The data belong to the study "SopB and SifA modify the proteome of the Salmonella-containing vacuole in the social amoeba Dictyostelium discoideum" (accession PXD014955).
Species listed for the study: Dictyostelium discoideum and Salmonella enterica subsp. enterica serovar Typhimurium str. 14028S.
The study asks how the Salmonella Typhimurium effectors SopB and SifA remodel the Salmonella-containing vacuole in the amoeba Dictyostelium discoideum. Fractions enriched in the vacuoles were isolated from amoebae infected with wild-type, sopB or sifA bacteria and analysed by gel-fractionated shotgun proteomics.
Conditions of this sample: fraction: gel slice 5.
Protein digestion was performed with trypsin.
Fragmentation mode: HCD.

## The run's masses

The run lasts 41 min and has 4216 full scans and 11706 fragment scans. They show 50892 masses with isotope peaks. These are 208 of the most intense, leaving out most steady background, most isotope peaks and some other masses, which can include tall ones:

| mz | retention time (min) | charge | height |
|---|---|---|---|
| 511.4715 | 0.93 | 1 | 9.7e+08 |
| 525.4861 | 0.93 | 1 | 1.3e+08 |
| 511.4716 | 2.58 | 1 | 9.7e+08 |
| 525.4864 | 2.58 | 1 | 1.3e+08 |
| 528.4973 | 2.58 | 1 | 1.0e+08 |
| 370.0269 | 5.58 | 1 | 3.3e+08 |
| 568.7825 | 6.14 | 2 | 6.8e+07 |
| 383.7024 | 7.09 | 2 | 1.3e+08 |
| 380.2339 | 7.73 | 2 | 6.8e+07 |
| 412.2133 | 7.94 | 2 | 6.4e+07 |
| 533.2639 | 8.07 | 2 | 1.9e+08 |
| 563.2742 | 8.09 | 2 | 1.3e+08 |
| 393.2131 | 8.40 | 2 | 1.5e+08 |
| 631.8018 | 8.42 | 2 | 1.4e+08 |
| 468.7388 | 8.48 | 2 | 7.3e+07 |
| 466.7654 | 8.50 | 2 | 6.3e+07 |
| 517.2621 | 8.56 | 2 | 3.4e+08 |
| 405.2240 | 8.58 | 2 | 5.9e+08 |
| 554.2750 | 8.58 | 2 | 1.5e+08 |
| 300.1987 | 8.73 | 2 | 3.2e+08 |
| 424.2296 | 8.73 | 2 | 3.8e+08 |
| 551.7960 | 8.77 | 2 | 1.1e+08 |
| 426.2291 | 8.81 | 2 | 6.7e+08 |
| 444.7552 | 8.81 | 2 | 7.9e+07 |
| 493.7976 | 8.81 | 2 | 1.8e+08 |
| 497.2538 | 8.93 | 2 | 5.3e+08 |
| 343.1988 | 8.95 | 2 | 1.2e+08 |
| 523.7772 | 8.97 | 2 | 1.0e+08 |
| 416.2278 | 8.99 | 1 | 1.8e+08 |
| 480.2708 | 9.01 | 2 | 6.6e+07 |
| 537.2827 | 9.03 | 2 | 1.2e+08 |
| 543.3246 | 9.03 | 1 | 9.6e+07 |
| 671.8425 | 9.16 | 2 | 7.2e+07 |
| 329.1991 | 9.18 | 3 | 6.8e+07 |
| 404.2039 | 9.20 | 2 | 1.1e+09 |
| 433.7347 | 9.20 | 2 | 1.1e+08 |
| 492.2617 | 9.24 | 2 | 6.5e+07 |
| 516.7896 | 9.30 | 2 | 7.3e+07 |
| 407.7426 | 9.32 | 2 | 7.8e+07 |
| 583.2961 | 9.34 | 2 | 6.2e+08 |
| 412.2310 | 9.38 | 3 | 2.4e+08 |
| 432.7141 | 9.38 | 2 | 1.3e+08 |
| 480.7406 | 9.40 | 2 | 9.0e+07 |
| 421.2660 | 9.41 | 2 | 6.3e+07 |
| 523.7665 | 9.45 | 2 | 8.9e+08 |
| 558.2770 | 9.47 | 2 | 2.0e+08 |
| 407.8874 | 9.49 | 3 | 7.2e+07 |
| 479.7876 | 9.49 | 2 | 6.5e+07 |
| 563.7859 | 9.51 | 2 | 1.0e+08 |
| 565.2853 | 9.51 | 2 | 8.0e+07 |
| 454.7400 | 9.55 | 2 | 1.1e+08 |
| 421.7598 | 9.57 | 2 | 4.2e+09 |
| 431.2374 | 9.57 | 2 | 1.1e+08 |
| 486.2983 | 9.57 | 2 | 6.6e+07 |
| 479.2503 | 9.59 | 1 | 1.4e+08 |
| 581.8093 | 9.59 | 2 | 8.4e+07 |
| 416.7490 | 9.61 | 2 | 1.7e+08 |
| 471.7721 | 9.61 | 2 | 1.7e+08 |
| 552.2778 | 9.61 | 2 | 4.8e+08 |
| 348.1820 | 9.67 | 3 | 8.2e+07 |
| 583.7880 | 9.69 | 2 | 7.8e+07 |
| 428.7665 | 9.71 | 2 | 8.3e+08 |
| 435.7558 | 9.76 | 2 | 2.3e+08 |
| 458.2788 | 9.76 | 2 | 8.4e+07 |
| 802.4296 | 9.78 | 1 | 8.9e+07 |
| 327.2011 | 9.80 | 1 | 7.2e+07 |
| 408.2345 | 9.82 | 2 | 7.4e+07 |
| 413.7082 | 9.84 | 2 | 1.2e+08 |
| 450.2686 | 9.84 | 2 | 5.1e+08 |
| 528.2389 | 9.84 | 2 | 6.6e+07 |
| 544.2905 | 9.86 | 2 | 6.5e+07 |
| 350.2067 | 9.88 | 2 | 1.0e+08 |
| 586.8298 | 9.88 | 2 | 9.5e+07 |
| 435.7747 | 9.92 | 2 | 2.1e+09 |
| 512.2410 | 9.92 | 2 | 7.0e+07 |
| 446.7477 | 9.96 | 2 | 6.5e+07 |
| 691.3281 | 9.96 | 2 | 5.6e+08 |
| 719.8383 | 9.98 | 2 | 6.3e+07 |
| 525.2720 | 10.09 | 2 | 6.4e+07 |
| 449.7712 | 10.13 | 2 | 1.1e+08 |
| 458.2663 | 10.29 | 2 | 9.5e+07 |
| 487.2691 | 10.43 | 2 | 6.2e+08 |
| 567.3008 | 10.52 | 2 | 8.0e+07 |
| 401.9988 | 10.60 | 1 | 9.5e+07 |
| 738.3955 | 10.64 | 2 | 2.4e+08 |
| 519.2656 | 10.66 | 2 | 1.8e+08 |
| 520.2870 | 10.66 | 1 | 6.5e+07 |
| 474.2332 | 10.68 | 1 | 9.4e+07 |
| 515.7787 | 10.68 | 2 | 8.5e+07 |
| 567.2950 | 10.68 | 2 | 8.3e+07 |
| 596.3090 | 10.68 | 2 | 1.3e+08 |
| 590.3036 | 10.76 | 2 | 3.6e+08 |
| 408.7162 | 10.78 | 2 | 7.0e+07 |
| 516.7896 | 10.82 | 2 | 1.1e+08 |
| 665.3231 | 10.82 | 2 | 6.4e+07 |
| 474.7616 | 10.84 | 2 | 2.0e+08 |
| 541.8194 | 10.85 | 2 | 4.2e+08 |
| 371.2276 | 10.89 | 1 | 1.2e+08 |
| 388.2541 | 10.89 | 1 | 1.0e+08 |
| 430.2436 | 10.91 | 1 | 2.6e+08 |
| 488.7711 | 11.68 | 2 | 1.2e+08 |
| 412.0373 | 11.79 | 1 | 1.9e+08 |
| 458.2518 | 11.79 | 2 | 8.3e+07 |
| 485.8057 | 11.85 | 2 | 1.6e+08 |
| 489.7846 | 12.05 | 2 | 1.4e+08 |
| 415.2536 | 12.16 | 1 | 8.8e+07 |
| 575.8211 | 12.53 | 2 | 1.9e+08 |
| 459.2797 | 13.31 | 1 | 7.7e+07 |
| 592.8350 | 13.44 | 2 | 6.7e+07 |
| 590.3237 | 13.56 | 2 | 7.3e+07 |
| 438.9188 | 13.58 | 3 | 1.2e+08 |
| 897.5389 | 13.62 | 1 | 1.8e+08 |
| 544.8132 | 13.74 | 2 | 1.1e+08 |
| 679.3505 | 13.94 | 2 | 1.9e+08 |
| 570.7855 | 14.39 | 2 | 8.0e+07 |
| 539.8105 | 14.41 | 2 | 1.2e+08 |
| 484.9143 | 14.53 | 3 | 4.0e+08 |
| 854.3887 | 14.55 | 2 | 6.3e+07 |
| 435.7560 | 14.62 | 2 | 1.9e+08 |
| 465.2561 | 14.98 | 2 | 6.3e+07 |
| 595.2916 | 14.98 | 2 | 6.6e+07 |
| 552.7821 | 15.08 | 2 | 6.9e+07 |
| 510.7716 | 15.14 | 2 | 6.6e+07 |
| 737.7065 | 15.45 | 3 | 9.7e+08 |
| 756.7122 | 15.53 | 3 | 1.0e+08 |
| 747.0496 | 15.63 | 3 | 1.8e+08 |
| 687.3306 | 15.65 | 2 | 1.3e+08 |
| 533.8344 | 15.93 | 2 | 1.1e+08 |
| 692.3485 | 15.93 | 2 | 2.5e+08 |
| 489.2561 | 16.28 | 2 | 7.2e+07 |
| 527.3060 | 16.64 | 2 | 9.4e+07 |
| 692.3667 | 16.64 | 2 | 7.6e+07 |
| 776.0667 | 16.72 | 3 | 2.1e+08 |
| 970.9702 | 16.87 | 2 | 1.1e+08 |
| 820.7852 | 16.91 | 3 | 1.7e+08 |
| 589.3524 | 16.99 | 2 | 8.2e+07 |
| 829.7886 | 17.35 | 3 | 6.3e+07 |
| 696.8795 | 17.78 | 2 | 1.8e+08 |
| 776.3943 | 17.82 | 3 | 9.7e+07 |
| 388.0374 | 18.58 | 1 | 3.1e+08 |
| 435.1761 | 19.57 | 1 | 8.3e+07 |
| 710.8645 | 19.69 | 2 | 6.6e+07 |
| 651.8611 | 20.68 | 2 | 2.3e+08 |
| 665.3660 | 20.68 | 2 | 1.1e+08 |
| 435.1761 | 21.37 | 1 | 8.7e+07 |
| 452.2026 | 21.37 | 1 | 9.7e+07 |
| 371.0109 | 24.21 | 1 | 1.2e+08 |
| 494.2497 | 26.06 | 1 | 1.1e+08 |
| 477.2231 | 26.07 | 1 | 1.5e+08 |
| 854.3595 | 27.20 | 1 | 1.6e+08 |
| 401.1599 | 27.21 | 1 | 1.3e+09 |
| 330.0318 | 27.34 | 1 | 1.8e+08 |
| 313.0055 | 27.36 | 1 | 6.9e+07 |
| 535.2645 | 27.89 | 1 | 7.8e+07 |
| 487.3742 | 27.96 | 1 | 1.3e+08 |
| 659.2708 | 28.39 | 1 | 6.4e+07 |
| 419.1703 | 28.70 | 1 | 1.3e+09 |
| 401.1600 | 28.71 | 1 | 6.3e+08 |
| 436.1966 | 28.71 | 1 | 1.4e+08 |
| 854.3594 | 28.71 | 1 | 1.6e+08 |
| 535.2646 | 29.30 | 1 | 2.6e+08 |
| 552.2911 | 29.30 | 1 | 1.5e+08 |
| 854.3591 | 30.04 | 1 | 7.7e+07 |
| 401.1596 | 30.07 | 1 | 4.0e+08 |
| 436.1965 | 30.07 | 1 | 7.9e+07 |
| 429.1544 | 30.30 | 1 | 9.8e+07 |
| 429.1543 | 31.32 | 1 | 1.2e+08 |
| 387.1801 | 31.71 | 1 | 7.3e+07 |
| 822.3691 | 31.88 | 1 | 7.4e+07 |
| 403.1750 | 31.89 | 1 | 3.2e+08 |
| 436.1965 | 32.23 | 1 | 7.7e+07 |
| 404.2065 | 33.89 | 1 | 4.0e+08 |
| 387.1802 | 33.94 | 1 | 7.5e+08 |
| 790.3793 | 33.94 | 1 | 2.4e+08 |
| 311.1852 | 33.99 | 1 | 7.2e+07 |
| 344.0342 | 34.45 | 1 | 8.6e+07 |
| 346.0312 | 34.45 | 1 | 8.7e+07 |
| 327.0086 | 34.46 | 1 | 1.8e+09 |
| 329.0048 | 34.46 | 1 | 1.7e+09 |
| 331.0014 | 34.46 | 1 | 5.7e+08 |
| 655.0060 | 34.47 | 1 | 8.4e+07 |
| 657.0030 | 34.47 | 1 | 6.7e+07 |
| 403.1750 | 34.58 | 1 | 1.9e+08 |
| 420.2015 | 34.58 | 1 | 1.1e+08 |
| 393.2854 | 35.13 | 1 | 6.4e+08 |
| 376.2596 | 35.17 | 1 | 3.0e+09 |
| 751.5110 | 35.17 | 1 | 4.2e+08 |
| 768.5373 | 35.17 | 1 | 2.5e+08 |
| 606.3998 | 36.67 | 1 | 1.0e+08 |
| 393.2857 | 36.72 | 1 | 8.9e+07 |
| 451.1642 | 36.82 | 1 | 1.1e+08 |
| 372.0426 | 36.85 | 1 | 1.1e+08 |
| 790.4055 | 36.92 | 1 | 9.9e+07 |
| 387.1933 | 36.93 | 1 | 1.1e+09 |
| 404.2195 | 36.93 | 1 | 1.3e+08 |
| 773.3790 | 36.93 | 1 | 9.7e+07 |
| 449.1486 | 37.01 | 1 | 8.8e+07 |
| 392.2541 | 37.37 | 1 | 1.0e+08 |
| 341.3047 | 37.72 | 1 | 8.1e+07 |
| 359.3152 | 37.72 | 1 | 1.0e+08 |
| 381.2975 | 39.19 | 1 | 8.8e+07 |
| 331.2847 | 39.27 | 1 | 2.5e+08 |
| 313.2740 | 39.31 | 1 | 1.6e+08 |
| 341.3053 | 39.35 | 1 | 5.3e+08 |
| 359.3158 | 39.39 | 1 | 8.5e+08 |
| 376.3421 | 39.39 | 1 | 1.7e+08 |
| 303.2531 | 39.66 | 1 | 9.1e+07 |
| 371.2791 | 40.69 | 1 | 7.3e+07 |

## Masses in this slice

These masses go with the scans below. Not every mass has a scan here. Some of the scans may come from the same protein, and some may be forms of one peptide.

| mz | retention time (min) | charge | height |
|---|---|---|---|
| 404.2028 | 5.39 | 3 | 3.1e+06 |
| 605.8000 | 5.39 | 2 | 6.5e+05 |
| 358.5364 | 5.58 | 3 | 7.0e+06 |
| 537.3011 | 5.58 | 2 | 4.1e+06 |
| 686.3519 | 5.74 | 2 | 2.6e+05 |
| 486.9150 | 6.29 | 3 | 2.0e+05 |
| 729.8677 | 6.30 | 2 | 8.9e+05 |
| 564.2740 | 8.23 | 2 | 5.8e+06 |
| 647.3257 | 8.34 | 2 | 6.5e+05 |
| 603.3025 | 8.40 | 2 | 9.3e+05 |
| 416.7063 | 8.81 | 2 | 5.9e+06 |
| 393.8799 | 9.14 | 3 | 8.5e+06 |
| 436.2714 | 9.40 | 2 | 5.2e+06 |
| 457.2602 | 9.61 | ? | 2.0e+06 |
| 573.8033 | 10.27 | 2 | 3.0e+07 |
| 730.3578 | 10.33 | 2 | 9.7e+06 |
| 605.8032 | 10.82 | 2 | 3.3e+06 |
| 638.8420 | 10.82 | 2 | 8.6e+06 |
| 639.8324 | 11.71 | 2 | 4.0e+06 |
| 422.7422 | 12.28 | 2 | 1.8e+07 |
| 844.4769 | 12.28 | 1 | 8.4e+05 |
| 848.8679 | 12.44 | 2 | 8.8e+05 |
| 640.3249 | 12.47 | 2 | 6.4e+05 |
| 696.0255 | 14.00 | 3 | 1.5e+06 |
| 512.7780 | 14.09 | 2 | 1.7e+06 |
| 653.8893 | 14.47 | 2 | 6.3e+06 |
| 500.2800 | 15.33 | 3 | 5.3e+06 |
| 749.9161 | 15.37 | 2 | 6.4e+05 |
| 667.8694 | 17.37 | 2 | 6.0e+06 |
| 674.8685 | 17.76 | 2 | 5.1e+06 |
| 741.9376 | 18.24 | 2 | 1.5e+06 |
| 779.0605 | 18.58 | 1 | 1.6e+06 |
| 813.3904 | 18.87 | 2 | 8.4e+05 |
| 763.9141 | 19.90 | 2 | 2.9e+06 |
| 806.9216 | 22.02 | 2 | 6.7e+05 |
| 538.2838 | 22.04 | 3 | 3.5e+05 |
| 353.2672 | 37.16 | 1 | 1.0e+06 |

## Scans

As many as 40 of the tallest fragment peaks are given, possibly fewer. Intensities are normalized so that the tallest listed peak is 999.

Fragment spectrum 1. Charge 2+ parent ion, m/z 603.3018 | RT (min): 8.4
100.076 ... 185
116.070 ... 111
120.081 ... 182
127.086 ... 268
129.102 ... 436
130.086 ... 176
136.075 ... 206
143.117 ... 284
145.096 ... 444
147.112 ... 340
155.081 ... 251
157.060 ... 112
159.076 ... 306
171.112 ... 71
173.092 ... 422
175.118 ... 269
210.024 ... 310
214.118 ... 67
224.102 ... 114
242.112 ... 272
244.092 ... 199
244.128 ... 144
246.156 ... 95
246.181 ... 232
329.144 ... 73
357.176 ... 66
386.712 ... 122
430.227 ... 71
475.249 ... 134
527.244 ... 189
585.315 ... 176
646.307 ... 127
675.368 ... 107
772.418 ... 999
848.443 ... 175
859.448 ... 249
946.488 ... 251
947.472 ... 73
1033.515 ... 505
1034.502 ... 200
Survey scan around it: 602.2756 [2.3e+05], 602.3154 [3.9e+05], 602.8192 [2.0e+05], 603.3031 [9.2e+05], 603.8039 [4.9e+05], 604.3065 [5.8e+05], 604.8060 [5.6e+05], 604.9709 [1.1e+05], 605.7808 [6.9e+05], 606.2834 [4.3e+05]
Peak labels:
mz,ion
129.102,y1-H2O
130.086,y1-NH3
145.096,a2
147.112,y1
155.081,b2-H2O
173.092,b2
242.112,b3-H2O
246.181,y2
329.144,b4-H2O
386.712,y7++
430.227,y8++
475.249,y4
527.244,int. PSLND
675.368,y6
772.418,y7
859.448,y8
946.488,y9
1033.515,y10
What it could be:
* ATSSSPSLNDVK, 0.99
Protein: WD-40 repeat-containing protein (DDB_G0286167, Q54M76)

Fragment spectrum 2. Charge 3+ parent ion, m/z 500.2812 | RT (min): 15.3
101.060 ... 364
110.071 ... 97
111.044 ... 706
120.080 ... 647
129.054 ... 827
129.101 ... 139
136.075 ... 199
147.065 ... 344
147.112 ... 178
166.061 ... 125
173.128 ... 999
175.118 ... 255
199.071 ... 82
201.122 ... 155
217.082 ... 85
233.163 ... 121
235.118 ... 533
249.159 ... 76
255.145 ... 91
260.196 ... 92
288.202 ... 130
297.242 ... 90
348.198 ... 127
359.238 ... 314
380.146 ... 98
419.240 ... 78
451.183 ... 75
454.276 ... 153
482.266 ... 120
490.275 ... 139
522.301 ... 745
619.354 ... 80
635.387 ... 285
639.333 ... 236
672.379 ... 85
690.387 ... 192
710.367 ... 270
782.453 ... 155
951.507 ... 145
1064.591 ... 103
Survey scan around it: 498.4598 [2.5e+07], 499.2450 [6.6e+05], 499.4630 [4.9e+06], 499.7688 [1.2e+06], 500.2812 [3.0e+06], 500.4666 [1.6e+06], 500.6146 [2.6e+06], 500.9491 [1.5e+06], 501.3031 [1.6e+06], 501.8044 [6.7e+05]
Peak labels:
mz,ion
110.071,immonium H
129.101,y1-H2O
136.075,immonium Y
147.112,y1
173.128,a2
201.122,b2
260.196,y2
380.146,int. SEY
419.240,int. PHIA
451.183,int. ASEY
490.275,int. PHIAA
619.354,b6
639.333,y5
672.379,b7-H2O
690.387,b7
710.367,y6
951.507,y9
1064.591,y10
What it could be:
* SLPHIAAVASEYIK, 0.99
Protein: Annexin A7 (nxnA, P24639)

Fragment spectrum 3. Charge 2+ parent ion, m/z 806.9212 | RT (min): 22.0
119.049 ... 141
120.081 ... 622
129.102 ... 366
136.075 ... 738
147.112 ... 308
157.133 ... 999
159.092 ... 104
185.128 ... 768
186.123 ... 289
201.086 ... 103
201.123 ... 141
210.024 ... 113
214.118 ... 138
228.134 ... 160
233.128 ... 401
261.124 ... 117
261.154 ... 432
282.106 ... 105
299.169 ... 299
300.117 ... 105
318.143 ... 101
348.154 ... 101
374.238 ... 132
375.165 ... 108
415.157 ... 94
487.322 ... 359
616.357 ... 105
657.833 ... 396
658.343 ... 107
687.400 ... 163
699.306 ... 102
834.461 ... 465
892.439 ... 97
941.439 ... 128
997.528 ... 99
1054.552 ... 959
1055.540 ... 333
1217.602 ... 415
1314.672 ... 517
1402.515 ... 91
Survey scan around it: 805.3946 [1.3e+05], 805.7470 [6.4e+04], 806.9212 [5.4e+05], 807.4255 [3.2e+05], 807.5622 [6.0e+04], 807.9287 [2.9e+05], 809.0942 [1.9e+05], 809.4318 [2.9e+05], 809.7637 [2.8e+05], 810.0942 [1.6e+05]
Peak labels:
mz,ion
120.081,immonium F
129.102,y1-H2O
136.075,immonium Y
147.112,y1
157.133,a2
185.128,b2
201.086,int. AE
228.134,int. LN
233.128,int. PY-CO
261.124,int. PY
261.154,y2
299.169,b3
318.143,int. PYG
348.154,int. FAE
374.238,y3
375.165,int. NPY
487.322,y4
616.357,y5
657.833,y11++
687.400,y6
699.306,int. PYGYFA
834.461,y7
997.528,y8
1054.552,y9
1217.602,y10
1314.672,y11
What it could be:
* ALNPYGYFAEILNK, 0.99
Protein: Annexin A7 (nxnA, P24639)

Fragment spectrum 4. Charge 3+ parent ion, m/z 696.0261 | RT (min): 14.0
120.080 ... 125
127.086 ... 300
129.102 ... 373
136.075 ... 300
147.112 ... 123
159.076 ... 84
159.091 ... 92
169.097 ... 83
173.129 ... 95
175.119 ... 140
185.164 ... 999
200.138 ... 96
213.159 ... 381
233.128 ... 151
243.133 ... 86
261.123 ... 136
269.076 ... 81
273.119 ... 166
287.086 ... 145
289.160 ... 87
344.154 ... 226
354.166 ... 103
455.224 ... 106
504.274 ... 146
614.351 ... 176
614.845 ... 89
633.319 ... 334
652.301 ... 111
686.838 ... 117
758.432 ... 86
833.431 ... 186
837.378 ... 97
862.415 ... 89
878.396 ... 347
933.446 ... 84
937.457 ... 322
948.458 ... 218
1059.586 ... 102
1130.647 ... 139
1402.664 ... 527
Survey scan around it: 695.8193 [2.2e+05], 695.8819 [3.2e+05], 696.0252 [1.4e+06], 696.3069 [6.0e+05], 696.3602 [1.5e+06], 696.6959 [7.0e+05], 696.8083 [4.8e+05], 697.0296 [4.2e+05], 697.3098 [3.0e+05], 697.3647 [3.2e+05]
Peak labels:
mz,ion
159.076,int. TG
175.119,y1
185.164,a2
200.138,int. AK
213.159,b2
243.133,int. EI
273.119,int. TGN
344.154,int. TGNA
504.274,y4
633.319,y5
833.431,y7
937.457,y17++
948.458,y8
1402.664,y12
What it could be:
* LVTGNAKPDEIDSLEEISR, 0.90
Protein: NADH dehydrogenase [ubiquinone] flavoprotein 1, mitochondrial (ndufv1, Q54I90)

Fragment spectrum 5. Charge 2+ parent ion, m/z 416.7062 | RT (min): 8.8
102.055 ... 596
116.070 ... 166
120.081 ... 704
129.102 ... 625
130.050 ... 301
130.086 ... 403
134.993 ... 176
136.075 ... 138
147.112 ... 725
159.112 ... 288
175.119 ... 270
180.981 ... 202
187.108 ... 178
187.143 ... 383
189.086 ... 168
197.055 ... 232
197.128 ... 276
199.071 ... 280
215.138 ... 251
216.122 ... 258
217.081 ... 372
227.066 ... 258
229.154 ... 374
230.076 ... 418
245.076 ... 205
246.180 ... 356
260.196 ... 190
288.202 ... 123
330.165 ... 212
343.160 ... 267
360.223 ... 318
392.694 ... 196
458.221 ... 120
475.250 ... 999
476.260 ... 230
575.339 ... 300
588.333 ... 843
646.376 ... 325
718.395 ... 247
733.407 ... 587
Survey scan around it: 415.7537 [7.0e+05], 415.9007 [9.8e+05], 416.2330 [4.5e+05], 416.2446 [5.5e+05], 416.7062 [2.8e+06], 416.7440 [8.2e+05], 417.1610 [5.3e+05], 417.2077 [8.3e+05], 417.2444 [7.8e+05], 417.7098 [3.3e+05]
Peak labels:
mz,ion
102.055,immonium E
129.102,y1-H2O
130.086,y1-NH3
147.112,y1
217.081,a2
227.066,b2-H2O
229.154,y2-NH3
245.076,b2
246.180,y2
330.165,a3
343.160,int. IDN
360.223,y3
458.221,y4-NH3
475.250,y4
588.333,y5
What it could be:
* [+27.9949]-SEIDNVK, 0.80
* S[+27.9949]EIDNVK, 0.10
Protein: Keratin, type II cytoskeletal 1 (KRT1, P04264, Homo sapiens) (or a close relative), a common contaminant

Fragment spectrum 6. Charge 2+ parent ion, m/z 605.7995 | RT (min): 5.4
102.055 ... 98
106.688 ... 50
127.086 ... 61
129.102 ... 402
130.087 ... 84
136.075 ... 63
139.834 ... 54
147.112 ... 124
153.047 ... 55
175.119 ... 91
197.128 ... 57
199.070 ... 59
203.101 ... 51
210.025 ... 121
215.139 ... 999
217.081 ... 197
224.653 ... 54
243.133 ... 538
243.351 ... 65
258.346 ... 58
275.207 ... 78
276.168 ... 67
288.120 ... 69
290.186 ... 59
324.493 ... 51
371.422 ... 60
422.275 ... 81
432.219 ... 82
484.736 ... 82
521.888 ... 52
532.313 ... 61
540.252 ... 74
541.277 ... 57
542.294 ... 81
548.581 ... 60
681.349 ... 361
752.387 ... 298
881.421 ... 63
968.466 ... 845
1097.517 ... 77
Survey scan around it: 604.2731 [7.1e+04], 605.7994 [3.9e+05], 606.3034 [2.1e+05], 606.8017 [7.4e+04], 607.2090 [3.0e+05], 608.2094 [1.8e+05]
Peak labels:
mz,ion
102.055,immonium E
129.102,y1-H2O
130.087,y1-NH3
147.112,y1
199.070,int. ES-H2O
215.139,a2
217.081,int. ES
243.133,b2
275.207,y2
276.168,int. FK
288.120,int. SEA
422.275,y3
432.219,y8-H2O++
484.736,y9++
540.252,y10-H2O++
681.349,y6
752.387,y7
968.466,y9
1097.517,y10
What it could be:
* LESEASGDFKK, 0.99
Protein: Annexin A7 (nxnA, P24639)

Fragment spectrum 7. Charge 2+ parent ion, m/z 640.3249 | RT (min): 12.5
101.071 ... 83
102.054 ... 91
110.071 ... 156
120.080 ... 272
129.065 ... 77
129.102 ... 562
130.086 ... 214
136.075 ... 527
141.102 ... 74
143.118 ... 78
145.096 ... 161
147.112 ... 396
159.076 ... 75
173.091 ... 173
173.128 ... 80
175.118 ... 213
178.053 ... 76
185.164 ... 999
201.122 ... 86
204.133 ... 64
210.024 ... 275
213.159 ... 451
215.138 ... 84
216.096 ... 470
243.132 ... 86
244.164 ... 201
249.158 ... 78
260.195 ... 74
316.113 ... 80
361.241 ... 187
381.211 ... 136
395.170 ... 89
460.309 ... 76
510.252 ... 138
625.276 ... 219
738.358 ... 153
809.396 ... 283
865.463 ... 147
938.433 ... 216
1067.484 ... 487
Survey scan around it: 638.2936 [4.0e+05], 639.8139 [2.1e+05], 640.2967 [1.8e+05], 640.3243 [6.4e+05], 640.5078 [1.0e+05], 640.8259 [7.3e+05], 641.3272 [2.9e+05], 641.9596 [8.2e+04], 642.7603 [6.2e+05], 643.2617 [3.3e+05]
Peak labels:
mz,ion
102.054,immonium E
129.102,y1-H2O
130.086,y1-NH3
136.075,immonium Y
147.112,y1
185.164,a2
213.159,b2
215.138,int. LE-CO
243.132,int. LE
316.113,int. DEA
381.211,y3
510.252,y4
625.276,y5
738.358,y6
809.396,y7
938.433,y8
1067.484,y9
What it could be:
* VLEQ[+0.9840]AIDEAYK, 0.99
Protein: NADH dehydrogenase [ubiquinone] flavoprotein 1, mitochondrial (ndufv1, Q54I90)

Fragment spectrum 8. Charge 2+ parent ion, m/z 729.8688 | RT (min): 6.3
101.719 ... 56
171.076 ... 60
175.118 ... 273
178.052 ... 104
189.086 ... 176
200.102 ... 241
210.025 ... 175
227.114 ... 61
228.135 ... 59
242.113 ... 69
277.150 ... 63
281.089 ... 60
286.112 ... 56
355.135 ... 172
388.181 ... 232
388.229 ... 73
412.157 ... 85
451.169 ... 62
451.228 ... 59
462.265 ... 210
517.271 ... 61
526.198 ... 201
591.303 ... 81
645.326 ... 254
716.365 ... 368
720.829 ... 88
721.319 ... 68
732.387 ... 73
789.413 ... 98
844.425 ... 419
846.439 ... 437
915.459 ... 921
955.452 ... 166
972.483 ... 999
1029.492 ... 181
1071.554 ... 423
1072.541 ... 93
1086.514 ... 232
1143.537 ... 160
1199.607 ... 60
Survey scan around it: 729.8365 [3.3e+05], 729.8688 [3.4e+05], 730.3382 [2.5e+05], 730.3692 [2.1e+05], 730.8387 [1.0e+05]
Peak labels:
mz,ion
171.076,b2-H2O
175.118,y1
189.086,b2
200.102,int. AQ
228.135,int. QV
242.113,b3-H2O
388.181,b4
388.229,y3
517.271,y4
591.303,y10-H2O++
645.326,y5
716.365,y6
844.425,y7
955.452,y8-NH3
972.483,y8
1071.554,y9
1199.607,y10
What it could be:
* STAQVQQAQENVR, 0.99
Protein: NADH dehydrogenase [ubiquinone] flavoprotein 1, mitochondrial (ndufv1, Q54I90)

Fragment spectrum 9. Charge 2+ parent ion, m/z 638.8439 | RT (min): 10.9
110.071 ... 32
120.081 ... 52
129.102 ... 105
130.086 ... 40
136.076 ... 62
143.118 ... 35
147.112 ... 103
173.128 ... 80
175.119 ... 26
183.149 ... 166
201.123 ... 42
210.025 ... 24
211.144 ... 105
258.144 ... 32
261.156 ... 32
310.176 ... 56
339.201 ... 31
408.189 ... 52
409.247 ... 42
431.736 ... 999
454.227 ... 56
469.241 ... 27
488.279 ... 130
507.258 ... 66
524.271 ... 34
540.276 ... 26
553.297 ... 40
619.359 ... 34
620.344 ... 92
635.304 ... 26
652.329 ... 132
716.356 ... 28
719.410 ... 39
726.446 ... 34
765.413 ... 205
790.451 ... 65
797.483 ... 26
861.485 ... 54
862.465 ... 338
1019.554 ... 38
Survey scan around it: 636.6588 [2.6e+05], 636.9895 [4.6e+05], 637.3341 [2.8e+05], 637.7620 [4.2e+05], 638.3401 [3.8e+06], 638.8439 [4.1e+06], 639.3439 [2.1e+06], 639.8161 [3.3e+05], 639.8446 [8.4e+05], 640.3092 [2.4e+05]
Peak labels:
mz,ion
129.102,y1-H2O
130.086,y1-NH3
147.112,y1
258.144,b3
261.156,y2
408.189,y3
469.241,b6-H2O
507.258,y4
540.276,b7-H2O
620.344,y5
719.410,y6
726.446,y7-CH4SO
790.451,y7
797.483,y8-CH4SO
861.485,y8
1019.554,y10
What it could be:
* SGLGTAAVIVM[+15.9949]NK, 0.90
Protein: NADH dehydrogenase [ubiquinone] flavoprotein 1, mitochondrial (ndufv1, Q54I90)

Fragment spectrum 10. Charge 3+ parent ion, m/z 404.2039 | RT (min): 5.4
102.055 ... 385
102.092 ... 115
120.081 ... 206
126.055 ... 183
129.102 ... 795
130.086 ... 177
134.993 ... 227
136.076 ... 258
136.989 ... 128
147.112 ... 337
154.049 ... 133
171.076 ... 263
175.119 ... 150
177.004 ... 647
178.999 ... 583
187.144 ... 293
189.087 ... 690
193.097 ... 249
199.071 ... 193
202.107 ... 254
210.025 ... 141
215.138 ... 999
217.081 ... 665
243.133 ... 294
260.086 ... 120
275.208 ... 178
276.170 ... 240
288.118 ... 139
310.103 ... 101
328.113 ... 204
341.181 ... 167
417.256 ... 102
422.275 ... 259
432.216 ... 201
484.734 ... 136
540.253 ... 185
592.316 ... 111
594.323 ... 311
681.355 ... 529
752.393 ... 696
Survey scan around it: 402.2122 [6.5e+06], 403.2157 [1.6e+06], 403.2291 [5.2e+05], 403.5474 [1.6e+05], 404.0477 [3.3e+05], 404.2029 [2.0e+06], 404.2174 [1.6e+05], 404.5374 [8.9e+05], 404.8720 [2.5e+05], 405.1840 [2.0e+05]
The same neutral mass as scan 6, in a different charge state and at about the same time. Recurring here: that scan's b2, y1, y2, y3, y6, y7 and y9++.
Peak labels:
mz,ion
102.055,immonium E
120.081,immonium F
129.102,y1-H2O
130.086,y1-NH3
147.112,y1
215.138,a2
243.133,b2
260.086,int. SGD
275.208,y2
288.118,int. SEA
341.181,y6++
422.275,y3
432.216,y8-H2O++
484.734,y9++
540.253,y10-H2O++
594.323,y5
681.355,y6
752.393,y7
What it could be:
* LESEASGDFKK, 0.99
Protein: Annexin A7 (nxnA, P24639)

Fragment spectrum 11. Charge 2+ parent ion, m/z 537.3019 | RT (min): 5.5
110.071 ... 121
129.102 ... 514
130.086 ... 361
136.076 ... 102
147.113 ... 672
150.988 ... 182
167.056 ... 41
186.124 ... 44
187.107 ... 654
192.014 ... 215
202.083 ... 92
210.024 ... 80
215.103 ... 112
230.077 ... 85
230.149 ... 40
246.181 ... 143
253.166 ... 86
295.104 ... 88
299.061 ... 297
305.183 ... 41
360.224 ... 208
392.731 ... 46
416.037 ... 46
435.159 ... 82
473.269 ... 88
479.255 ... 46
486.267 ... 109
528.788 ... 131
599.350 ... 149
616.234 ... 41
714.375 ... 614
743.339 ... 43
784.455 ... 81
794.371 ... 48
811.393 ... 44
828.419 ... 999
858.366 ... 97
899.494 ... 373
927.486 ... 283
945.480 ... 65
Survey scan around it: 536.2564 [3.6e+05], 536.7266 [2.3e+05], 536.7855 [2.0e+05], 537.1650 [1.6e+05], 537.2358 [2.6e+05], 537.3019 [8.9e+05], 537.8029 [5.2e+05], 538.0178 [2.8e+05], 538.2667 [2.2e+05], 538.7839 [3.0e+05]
Peak labels:
mz,ion
129.102,y1-H2O
130.086,y1-NH3
147.113,y1
202.083,int. DN-CO
230.077,int. DN
246.181,y2
253.166,b2-NH3
360.224,y3
486.267,b4
528.788,p-NH3++
599.350,b5
714.375,b6
811.393,b7-NH3
828.419,b7
899.494,a8
927.486,b8
What it could be:
* LRSEIDNVK, 0.99
Protein: Keratin, type II cytoskeletal 1 (KRT1, P04264, Homo sapiens) (or a close relative), a common contaminant

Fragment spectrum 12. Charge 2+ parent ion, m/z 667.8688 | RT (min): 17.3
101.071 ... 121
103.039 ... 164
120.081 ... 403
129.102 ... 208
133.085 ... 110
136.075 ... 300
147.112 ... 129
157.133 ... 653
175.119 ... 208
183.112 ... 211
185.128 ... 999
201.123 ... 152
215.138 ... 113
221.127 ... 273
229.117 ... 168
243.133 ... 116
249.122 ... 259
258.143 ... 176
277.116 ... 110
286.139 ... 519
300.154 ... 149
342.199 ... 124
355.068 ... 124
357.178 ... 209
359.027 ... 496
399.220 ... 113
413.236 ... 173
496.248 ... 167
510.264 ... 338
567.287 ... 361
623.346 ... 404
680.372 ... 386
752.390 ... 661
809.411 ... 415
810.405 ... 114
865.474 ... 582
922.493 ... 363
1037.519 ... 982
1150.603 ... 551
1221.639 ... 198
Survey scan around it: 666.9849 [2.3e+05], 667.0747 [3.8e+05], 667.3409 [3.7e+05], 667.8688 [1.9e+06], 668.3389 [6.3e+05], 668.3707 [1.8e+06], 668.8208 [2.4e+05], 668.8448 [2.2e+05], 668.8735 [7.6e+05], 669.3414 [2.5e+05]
Peak labels: no assignments
What it could be: unassigned

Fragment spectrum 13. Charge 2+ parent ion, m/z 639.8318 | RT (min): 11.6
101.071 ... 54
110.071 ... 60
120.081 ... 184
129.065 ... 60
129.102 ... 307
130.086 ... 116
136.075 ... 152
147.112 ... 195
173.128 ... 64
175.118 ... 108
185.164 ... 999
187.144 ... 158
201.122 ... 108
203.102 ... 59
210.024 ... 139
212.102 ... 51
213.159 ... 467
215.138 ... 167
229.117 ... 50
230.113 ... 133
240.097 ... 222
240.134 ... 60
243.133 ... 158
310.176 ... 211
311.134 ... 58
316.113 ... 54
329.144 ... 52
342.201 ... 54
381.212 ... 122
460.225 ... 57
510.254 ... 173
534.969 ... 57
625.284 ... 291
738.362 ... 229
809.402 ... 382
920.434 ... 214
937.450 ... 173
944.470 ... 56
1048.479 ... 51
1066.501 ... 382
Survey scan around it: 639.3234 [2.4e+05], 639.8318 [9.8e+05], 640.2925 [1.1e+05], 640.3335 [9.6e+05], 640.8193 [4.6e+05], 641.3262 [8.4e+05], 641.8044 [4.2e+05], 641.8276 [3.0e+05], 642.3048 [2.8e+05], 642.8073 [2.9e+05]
Relative to scan 7, the neutral mass is about 0.99 Da lighter. The peaks in common include that scan's b2, y1, y3, y4, y5, y6 and y7. Shifted by that mass: scan 7's y8 to 937.450, y9 to 1066.501.
Peak labels:
mz,ion
101.071,immonium Q
129.102,y1-H2O
130.086,y1-NH3
136.075,immonium Y
147.112,y1
185.164,a2
201.122,int. ID-CO
213.159,b2
215.138,int. LE-CO
229.117,int. ID
243.133,int. LE
310.176,y2
311.134,int. EQA-H2O
316.113,int. DEA
329.144,int. EQA
342.201,b3
381.212,y3
460.225,y8-H2O++
510.254,y4
625.284,y5
738.362,y6
809.402,y7
920.434,y8-NH3
937.450,y8
1066.501,y9
What it could be:
* VLEQAIDEAYK, 0.99
Protein: NADH dehydrogenase [ubiquinone] flavoprotein 1, mitochondrial (ndufv1, Q54I90)

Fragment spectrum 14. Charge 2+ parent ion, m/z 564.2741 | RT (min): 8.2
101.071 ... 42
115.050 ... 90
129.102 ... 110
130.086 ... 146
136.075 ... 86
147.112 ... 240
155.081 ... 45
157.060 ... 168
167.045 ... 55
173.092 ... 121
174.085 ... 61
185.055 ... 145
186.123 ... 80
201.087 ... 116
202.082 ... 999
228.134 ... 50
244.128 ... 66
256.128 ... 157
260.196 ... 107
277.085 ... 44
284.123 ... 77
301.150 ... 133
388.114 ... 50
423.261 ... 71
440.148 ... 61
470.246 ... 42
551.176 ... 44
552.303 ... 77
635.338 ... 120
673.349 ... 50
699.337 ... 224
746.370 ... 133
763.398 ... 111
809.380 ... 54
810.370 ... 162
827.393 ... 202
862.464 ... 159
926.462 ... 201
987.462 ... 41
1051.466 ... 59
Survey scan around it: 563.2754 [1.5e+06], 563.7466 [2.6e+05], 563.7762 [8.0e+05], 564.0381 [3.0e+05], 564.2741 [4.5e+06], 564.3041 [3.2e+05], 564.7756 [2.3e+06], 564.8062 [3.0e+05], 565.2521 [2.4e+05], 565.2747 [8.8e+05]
Peak labels:
mz,ion
101.071,immonium Q
129.102,y1-H2O
130.086,y1-NH3
136.075,immonium Y
147.112,y1
174.085,a2
185.055,b2-NH3
202.082,b2
228.134,int. VQ
260.196,y2
277.085,int. M[+15.9949]E
284.123,b3-NH3
301.150,b3
423.261,y3
440.148,int. M[+15.9949]EY
552.303,y4
635.338,y5-CH4SO
699.337,y5
763.398,y6-CH4SO
809.380,y6-H2O
810.370,y6-NH3
827.393,y6
862.464,y7-CH4SO
926.462,y7
What it could be:
* SNVQM[+15.9949]EYIK, 0.99
Protein: Annexin A7 (nxnA, P24639)

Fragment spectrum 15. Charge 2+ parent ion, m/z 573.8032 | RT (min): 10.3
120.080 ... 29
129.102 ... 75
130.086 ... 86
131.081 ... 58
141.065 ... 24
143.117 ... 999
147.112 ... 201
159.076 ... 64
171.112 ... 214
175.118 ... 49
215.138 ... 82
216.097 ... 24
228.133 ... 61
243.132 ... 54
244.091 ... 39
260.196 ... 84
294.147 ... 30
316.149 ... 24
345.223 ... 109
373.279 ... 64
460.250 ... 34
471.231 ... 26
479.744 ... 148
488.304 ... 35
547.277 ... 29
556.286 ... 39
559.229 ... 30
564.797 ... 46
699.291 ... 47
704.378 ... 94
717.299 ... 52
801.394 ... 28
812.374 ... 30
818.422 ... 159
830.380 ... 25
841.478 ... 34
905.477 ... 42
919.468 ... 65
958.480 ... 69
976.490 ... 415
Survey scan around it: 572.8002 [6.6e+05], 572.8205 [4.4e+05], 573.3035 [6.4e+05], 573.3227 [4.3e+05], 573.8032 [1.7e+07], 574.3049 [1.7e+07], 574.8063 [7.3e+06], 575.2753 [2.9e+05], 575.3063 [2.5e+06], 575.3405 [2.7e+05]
Peak labels:
mz,ion
129.102,y1-H2O
130.086,y1-NH3
131.081,int. GT-CO
141.065,int. GT-H2O
143.117,a2
147.112,y1
159.076,int. GT
171.112,b2
216.097,int. TN
228.133,b3
244.091,int. NE
260.196,y2
316.149,int. SDL
373.279,y3
479.744,y9-H2O++
488.304,y4
564.797,p-H2O++
704.378,y6
801.394,y7-NH3
818.422,y7
919.468,y8
958.480,y9-H2O
976.490,y9
What it could be:
* GIGTNESDLIK, 0.99
Protein: Annexin A7 (nxnA, P24639)

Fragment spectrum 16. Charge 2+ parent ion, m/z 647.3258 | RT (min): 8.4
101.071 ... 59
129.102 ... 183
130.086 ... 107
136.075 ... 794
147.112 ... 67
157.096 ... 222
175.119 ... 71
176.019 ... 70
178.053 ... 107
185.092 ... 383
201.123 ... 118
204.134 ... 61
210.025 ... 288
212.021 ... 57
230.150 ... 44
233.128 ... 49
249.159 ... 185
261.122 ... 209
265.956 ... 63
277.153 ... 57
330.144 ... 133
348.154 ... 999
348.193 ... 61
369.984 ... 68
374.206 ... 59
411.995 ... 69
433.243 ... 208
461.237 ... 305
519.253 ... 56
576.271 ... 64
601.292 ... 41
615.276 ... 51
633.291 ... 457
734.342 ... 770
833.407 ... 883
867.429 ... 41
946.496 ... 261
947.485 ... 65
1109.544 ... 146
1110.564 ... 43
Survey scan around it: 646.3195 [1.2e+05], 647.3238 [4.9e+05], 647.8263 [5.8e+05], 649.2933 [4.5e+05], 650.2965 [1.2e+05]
Peak labels:
mz,ion
129.102,y1-H2O
130.086,y1-NH3
136.075,immonium Y
147.112,y1
157.096,a2
185.092,b2
201.123,int. VT
233.128,int. PY-CO
249.159,int. YI-CO
261.122,int. PY
277.153,int. YI
330.144,b3-H2O
348.154,b3
374.206,int. PYI
433.243,a4
461.237,b4
519.253,y6
576.271,y7
615.276,y8-H2O
633.291,y8
734.342,y9
833.407,y10
946.496,y11
1109.544,y12
What it could be:
* SPYIVTGGGGGNSK, 0.99
Protein: WD-40 repeat-containing protein (DDB_G0286167, Q54M76)

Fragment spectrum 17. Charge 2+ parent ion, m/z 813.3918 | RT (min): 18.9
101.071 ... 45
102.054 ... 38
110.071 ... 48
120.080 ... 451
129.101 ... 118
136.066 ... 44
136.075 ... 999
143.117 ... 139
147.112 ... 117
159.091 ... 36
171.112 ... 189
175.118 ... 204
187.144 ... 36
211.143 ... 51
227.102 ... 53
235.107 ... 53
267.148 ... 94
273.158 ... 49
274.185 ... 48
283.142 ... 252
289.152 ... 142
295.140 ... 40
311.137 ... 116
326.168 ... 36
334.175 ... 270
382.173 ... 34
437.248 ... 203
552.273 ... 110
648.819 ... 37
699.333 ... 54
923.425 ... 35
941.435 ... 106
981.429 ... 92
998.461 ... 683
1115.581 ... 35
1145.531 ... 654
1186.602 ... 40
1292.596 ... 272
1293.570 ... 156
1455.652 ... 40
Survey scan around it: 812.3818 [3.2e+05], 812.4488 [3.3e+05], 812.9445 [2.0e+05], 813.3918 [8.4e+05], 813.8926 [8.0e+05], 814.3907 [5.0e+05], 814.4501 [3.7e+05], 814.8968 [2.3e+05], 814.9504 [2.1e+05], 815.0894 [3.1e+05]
Peak labels:
mz,ion
101.071,immonium Q
120.080,immonium F
136.075,immonium Y
143.117,a2
171.112,b2
175.118,y1
235.107,int. AY
267.148,int. FF-CO
274.185,y2
283.142,int. YF-CO
295.140,int. FF
311.137,int. YF
334.175,b3
382.173,int. AYF
437.248,y3
552.273,y4
699.333,y5
923.425,y7-H2O
941.435,y7
981.429,y8-NH3
998.461,y8
1145.531,y9
1292.596,y10
1455.652,y11
What it could be:
* VAYFFGQNFDYVR, 0.99
Protein: Acyl-CoA synthetase family member 3, mitochondrial (DDB_G0289539, Q54HD3)

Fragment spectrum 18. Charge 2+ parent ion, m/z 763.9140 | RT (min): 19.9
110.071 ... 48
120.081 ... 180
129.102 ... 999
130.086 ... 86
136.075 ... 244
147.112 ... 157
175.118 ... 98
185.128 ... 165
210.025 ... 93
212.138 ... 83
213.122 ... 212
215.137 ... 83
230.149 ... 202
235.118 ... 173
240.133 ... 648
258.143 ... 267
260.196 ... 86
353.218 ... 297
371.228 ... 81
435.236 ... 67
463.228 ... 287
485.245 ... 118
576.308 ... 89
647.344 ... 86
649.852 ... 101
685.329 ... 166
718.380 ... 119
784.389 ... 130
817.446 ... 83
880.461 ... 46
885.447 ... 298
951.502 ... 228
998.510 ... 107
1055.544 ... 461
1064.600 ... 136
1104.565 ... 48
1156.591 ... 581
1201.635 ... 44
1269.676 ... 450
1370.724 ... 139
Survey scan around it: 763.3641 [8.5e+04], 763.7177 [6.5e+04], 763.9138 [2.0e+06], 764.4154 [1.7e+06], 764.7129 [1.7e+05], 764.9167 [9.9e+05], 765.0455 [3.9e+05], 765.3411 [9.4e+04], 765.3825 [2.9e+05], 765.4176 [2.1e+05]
Peak labels:
mz,ion
110.071,immonium H
129.102,y1-H2O
130.086,y1-NH3
136.075,immonium Y
147.112,y1
240.133,int. VAS-H2O
258.143,int. VAS
260.196,y2
463.228,b4
576.308,b5
647.344,b6
649.852,y12++
718.380,b7
817.446,b8
880.461,y8
951.502,y9
1064.600,y10
1104.565,b11
1201.635,y11
What it could be:
* S[+27.9949]LPHIAAVASEYIK, 0.50
* [+27.9949]-SLPHIAAVASEYIK, 0.35
Protein: Annexin A7 (nxnA, P24639)

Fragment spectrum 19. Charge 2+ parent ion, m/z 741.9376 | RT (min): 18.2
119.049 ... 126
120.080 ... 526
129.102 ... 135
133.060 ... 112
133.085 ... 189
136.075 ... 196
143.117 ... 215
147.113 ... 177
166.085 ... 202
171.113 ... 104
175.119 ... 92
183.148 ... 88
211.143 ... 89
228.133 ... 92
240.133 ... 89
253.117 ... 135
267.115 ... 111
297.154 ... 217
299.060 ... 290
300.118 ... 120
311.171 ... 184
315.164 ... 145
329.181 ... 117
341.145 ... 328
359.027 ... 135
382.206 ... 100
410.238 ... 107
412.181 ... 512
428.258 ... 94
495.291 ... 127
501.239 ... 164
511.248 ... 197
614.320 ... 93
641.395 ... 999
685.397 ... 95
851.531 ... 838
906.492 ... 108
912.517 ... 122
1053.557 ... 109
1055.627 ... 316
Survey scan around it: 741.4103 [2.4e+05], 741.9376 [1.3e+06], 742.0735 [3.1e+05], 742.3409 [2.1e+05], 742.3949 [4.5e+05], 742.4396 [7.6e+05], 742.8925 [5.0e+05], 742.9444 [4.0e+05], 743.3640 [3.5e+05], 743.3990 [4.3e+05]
Peak labels:
mz,ion
120.080,immonium F
129.102,y1-H2O
143.117,a2
147.113,y1
171.113,b2
183.148,int. PL-CO
211.143,int. PL
228.133,b3
311.171,b4-H2O
315.164,int. GGTV
329.181,b4
382.206,int. PGVQ
410.238,b5-H2O
495.291,int. PGVQI
614.320,b7-H2O
641.395,y6
685.397,y14++
851.531,y8
1055.627,y10
What it could be:
* IGGTVGFPLPGVQIK, 0.99
Protein: Acyl-CoA synthetase family member 3, mitochondrial (DDB_G0289539, Q54HD3)

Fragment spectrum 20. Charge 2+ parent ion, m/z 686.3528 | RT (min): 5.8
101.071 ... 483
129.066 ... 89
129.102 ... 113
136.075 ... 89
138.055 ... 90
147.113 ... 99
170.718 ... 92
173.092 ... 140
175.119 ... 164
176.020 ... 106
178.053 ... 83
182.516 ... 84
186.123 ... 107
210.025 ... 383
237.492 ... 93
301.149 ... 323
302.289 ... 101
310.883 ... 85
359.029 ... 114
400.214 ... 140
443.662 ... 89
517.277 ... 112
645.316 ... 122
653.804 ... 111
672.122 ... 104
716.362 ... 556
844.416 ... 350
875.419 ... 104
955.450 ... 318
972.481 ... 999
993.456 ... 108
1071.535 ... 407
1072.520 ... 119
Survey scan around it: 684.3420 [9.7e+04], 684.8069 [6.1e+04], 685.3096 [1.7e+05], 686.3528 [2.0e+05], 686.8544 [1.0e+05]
Compared with scan 8, this peptide measures about 87.03 Da lighter. Recurring here: scan 8's y1, y4, y5, y6, y7, y8 and y9. Shifted by that mass: scan 8's b4 to 301.149 (b3 here).
Peak labels:
mz,ion
101.071,immonium Q
173.092,b2
175.119,y1
301.149,b3
400.214,b4
517.277,y4
645.316,y5
716.362,y6
844.416,y7
955.450,y8-NH3
972.481,y8
1071.535,y9
What it could be:
* TAQVQQAQENVR, 0.99
Protein: NADH dehydrogenase [ubiquinone] flavoprotein 1, mitochondrial (ndufv1, Q54I90)

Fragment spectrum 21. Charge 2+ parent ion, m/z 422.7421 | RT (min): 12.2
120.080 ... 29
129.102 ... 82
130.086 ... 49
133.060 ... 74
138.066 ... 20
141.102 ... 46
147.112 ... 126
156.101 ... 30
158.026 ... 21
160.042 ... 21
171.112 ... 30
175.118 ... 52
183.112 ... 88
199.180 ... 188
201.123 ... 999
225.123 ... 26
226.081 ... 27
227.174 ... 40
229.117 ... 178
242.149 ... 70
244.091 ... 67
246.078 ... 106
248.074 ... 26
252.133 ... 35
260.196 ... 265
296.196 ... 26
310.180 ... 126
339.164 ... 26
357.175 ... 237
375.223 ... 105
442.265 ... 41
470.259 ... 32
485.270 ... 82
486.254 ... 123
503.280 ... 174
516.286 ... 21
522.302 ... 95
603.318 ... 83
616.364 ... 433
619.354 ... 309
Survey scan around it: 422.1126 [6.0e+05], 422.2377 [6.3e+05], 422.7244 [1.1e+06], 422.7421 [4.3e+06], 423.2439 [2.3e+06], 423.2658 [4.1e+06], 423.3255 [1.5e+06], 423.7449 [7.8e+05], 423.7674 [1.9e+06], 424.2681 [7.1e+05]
Peak labels:
mz,ion
129.102,y1-H2O
130.086,y1-NH3
147.112,y1
199.180,int. LI-CO
201.123,a2
227.174,int. LI
229.117,b2
242.149,int. IQ
244.091,int. QD
260.196,y2
357.175,int. IQD
375.223,y3
442.265,a4
470.259,b4
485.270,y4-H2O
486.254,y4-NH3
503.280,y4
616.364,y5
What it could be:
* DLIQDIK, 0.95
Protein: Annexin A7 (nxnA, P24639)

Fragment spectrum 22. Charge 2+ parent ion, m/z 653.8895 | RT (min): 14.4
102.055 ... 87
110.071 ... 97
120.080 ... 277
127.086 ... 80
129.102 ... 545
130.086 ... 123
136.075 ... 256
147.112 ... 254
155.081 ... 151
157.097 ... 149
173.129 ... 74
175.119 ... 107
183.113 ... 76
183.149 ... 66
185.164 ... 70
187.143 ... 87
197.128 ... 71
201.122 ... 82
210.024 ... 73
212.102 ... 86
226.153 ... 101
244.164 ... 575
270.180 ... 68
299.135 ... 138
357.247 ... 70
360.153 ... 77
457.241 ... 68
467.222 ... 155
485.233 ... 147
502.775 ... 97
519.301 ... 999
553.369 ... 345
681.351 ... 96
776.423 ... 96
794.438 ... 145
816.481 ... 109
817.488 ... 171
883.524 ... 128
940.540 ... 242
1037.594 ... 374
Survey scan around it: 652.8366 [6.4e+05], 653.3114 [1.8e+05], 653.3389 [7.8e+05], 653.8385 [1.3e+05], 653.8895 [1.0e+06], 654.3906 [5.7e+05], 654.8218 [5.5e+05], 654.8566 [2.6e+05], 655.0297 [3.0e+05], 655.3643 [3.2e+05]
Peak labels:
mz,ion
127.086,int. PG-CO
129.102,a2
130.086,y1-NH3
147.112,y1
155.081,int. PG
157.097,b2
197.128,int. VP
212.102,int. PGG
226.153,y2-H2O
244.164,y2
270.180,b3
299.135,int. PGGS
357.247,y3
485.233,int. PGGSSV
519.301,y11++
553.369,y5
883.524,y9
940.540,y10
1037.594,y11
What it could be:
* GVIPGGSSVPVLPK, 0.99
Protein: NADH dehydrogenase [ubiquinone] flavoprotein 1, mitochondrial (ndufv1, Q54I90)

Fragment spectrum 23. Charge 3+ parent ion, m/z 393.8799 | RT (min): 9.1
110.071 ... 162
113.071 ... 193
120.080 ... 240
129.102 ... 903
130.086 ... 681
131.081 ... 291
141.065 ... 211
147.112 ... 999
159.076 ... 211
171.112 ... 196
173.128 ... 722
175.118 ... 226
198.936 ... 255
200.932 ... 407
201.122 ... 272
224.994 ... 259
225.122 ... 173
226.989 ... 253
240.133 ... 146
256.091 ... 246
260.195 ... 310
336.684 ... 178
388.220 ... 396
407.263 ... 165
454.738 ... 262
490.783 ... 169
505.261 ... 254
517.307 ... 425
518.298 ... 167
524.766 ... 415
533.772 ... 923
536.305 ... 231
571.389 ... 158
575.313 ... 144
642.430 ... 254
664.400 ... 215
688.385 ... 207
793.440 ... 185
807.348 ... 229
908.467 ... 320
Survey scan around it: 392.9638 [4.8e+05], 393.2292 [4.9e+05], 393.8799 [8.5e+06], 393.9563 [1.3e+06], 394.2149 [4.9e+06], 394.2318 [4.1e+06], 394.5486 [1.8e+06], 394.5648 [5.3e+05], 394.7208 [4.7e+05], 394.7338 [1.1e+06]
Peak labels:
mz,ion
120.080,immonium F
129.102,y1-H2O
130.086,y1-NH3
131.081,int. GT-CO
141.065,int. GT-H2O
147.112,y1
159.076,int. GT
171.112,b2
260.195,y2
388.220,y6-H2O++
407.263,y3
454.738,y7++
505.261,y8++
518.298,y4-H2O
524.766,y9-H2O++
533.772,y9++
536.305,y4
664.400,y5
793.440,y6
908.467,y7
What it could be:
* IGTDEKEFIK, 0.99
Protein: Annexin A7 (nxnA, P24639)

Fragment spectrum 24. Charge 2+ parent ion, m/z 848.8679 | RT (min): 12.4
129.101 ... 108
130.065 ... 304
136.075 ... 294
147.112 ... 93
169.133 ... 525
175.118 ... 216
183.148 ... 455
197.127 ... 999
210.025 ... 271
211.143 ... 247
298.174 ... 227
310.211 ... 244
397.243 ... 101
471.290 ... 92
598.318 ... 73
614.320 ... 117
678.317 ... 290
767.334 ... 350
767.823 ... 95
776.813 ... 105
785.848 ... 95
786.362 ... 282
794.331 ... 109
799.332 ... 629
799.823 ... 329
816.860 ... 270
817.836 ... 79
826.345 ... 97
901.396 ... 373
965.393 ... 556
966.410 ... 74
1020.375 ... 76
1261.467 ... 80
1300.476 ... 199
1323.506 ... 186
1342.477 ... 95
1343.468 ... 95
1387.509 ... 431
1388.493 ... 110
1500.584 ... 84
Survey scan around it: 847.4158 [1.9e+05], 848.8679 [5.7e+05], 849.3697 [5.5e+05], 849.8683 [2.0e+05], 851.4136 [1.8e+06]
Peak labels: no assignments
What it could be: unassigned

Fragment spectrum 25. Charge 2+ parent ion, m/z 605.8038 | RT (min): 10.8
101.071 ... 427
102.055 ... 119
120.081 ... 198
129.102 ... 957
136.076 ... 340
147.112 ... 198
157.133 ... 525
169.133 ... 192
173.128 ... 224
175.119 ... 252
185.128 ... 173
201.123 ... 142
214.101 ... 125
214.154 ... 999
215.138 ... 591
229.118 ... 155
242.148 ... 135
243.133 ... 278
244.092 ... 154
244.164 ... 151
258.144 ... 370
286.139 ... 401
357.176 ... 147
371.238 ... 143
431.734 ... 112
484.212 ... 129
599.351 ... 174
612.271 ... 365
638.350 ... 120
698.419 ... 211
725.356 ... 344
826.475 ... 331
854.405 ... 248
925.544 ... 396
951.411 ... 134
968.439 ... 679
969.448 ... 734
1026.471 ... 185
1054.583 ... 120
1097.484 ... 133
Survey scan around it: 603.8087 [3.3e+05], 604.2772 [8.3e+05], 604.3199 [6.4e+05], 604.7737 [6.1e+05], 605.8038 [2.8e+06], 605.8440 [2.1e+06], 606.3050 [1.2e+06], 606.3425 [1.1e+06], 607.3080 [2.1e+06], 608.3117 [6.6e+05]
Peak labels:
mz,ion
101.071,a1
102.055,immonium E
120.081,immonium F
129.102,y1-H2O
147.112,y1
214.154,a2
242.148,b2
258.144,int. GSI
357.176,b3
638.350,y6
951.411,b9
969.448,y9
What it could be:
* [+57.0215]-AIDSEFSGSIK, 0.45
* AID[+57.0215]SEFSGSIK, 0.10
Protein: Annexin A7 (nxnA, P24639), if the peptide is right

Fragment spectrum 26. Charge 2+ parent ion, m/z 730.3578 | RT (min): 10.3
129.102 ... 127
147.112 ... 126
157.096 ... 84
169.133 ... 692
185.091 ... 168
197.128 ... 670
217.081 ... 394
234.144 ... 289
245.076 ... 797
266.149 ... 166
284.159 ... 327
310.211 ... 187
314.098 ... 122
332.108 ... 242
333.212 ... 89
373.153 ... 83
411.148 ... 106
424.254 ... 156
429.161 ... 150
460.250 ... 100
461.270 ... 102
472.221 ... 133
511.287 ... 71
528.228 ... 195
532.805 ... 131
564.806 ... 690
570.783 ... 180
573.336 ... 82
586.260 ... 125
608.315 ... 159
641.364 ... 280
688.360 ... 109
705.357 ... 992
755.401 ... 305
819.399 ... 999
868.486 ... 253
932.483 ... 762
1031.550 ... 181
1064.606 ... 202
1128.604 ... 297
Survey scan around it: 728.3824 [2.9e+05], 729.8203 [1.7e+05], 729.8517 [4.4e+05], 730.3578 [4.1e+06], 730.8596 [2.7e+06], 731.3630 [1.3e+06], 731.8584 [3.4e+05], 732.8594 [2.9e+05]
Peak labels:
mz,ion
129.102,y1-H2O
147.112,y1
157.096,int. SP-CO
169.133,int. PV-CO
185.091,int. SP
197.128,int. PV
217.081,a2
234.144,y2
245.076,b2
266.149,int. SPV-H2O
284.159,int. SPV
310.211,int. PVI
314.098,b3-H2O
332.108,b3
333.212,y3
373.153,int. PM[+15.9949]Q
411.148,b4-H2O
424.254,int. PVIN
429.161,b4
461.270,y4
472.221,int. INPM[+15.9949]
528.228,b5
532.805,y10-CH4SO++
564.806,y10++
705.357,y6
755.401,y7-CH4SO
819.399,y7
868.486,y8-CH4SO
932.483,y8
1031.550,y9
1064.606,y10-CH4SO
1128.604,y10
What it could be:
* DESPVINPM[+15.9949]QVSK, 0.99
Protein: Annexin A7 (nxnA, P24639)

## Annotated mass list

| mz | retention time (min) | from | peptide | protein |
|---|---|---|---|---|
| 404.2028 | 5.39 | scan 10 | LESEASGDFKK | nxnA |
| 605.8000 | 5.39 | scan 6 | LESEASGDFKK | nxnA |
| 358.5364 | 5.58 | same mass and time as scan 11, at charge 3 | LRSEIDNVK | KRT1 of Homo sapiens (or a close relative), a contaminant |
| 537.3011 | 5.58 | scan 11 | LRSEIDNVK | KRT1 of Homo sapiens (or a close relative), a contaminant |
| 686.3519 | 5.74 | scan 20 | TAQVQQAQENVR | ndufv1 |
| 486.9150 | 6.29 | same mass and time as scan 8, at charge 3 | STAQVQQAQENVR | ndufv1 |
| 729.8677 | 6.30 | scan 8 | STAQVQQAQENVR | ndufv1 |
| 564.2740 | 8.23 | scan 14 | SNVQM[+15.9949]EYIK | nxnA |
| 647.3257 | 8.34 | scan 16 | SPYIVTGGGGGNSK | WD-40 repeat-containing protein (Q54M76) |
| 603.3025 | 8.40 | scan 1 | ATSSSPSLNDVK | WD-40 repeat-containing protein (Q54M76) |
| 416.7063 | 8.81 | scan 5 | [+27.9949]-SEIDNVK (site uncertain) | KRT1 of Homo sapiens (or a close relative), a contaminant |
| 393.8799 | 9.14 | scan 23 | IGTDEKEFIK | nxnA |
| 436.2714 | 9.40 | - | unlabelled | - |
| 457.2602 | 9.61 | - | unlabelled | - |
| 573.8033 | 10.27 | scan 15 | GIGTNESDLIK | nxnA |
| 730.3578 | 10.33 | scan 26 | DESPVINPM[+15.9949]QVSK | nxnA |
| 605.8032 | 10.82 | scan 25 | [+57.0215]-AIDSEFSGSIK (only a guess) | nxnA, if the peptide is right |
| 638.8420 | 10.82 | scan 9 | SGLGTAAVIVM[+15.9949]NK | ndufv1 |
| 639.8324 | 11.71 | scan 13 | VLEQAIDEAYK | ndufv1 |
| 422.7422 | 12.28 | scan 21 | DLIQDIK | nxnA |
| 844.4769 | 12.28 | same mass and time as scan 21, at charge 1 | DLIQDIK | nxnA |
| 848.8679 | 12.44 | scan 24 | unlabelled | - |
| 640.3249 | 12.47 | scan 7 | VLEQ[+0.9840]AIDEAYK | ndufv1 |
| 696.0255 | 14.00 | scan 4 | LVTGNAKPDEIDSLEEISR | ndufv1 |
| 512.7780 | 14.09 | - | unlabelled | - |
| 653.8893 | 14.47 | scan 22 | GVIPGGSSVPVLPK | ndufv1 |
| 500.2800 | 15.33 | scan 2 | SLPHIAAVASEYIK | nxnA |
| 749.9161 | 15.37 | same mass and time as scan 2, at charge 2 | SLPHIAAVASEYIK | nxnA |
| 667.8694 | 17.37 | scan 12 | unlabelled | - |
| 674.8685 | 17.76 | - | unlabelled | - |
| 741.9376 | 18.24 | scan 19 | IGGTVGFPLPGVQIK | Acyl-CoA synthetase family member 3, mitochondrial (Q54HD3) |
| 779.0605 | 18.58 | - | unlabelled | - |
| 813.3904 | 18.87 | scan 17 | VAYFFGQNFDYVR | Acyl-CoA synthetase family member 3, mitochondrial (Q54HD3) |
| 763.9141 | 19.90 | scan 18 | S[+27.9949]LPHIAAVASEYIK (site uncertain) | nxnA |
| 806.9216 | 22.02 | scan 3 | ALNPYGYFAEILNK | nxnA |
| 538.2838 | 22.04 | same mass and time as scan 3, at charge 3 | ALNPYGYFAEILNK | nxnA |
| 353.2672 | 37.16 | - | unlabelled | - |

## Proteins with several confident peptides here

- Scans 1 and 16: 2 peptides of WD-40 repeat-containing protein (DDB_G0286167, Q54M76). These scans cover residues 76-89 and 176-187 of its 469 residues.
- Scans 2, 3, 6, 10, 14, 15, 18, 21, 23 and 26: 8 peptides of Annexin A7 (nxnA, P24639). These scans cover residues 176-186, 210-216, 264-272, 287-297, 307-319, 332-341, 347-360 and 390-403 of its 462 residues. Scan 25 may belong here too.
- Scans 4, 7, 8, 9, 13, 20 and 22: 6 peptides of NADH dehydrogenase [ubiquinone] flavoprotein 1, mitochondrial (ndufv1, Q54I90). These scans cover residues 34-46, 185-195, 333-346, 364-376 and 416-434 of its 479 residues.
- Scans 5 and 11: 2 peptides of Keratin, type II cytoskeletal 1 (KRT1, P04264, Homo sapiens), a common contaminant. These scans cover residues 408-416 of its 644 residues.
- Scans 17 and 19: 2 peptides of Acyl-CoA synthetase family member 3, mitochondrial (DDB_G0289539, Q54HD3). These scans cover residues 65-77 and 348-362 of its 546 residues.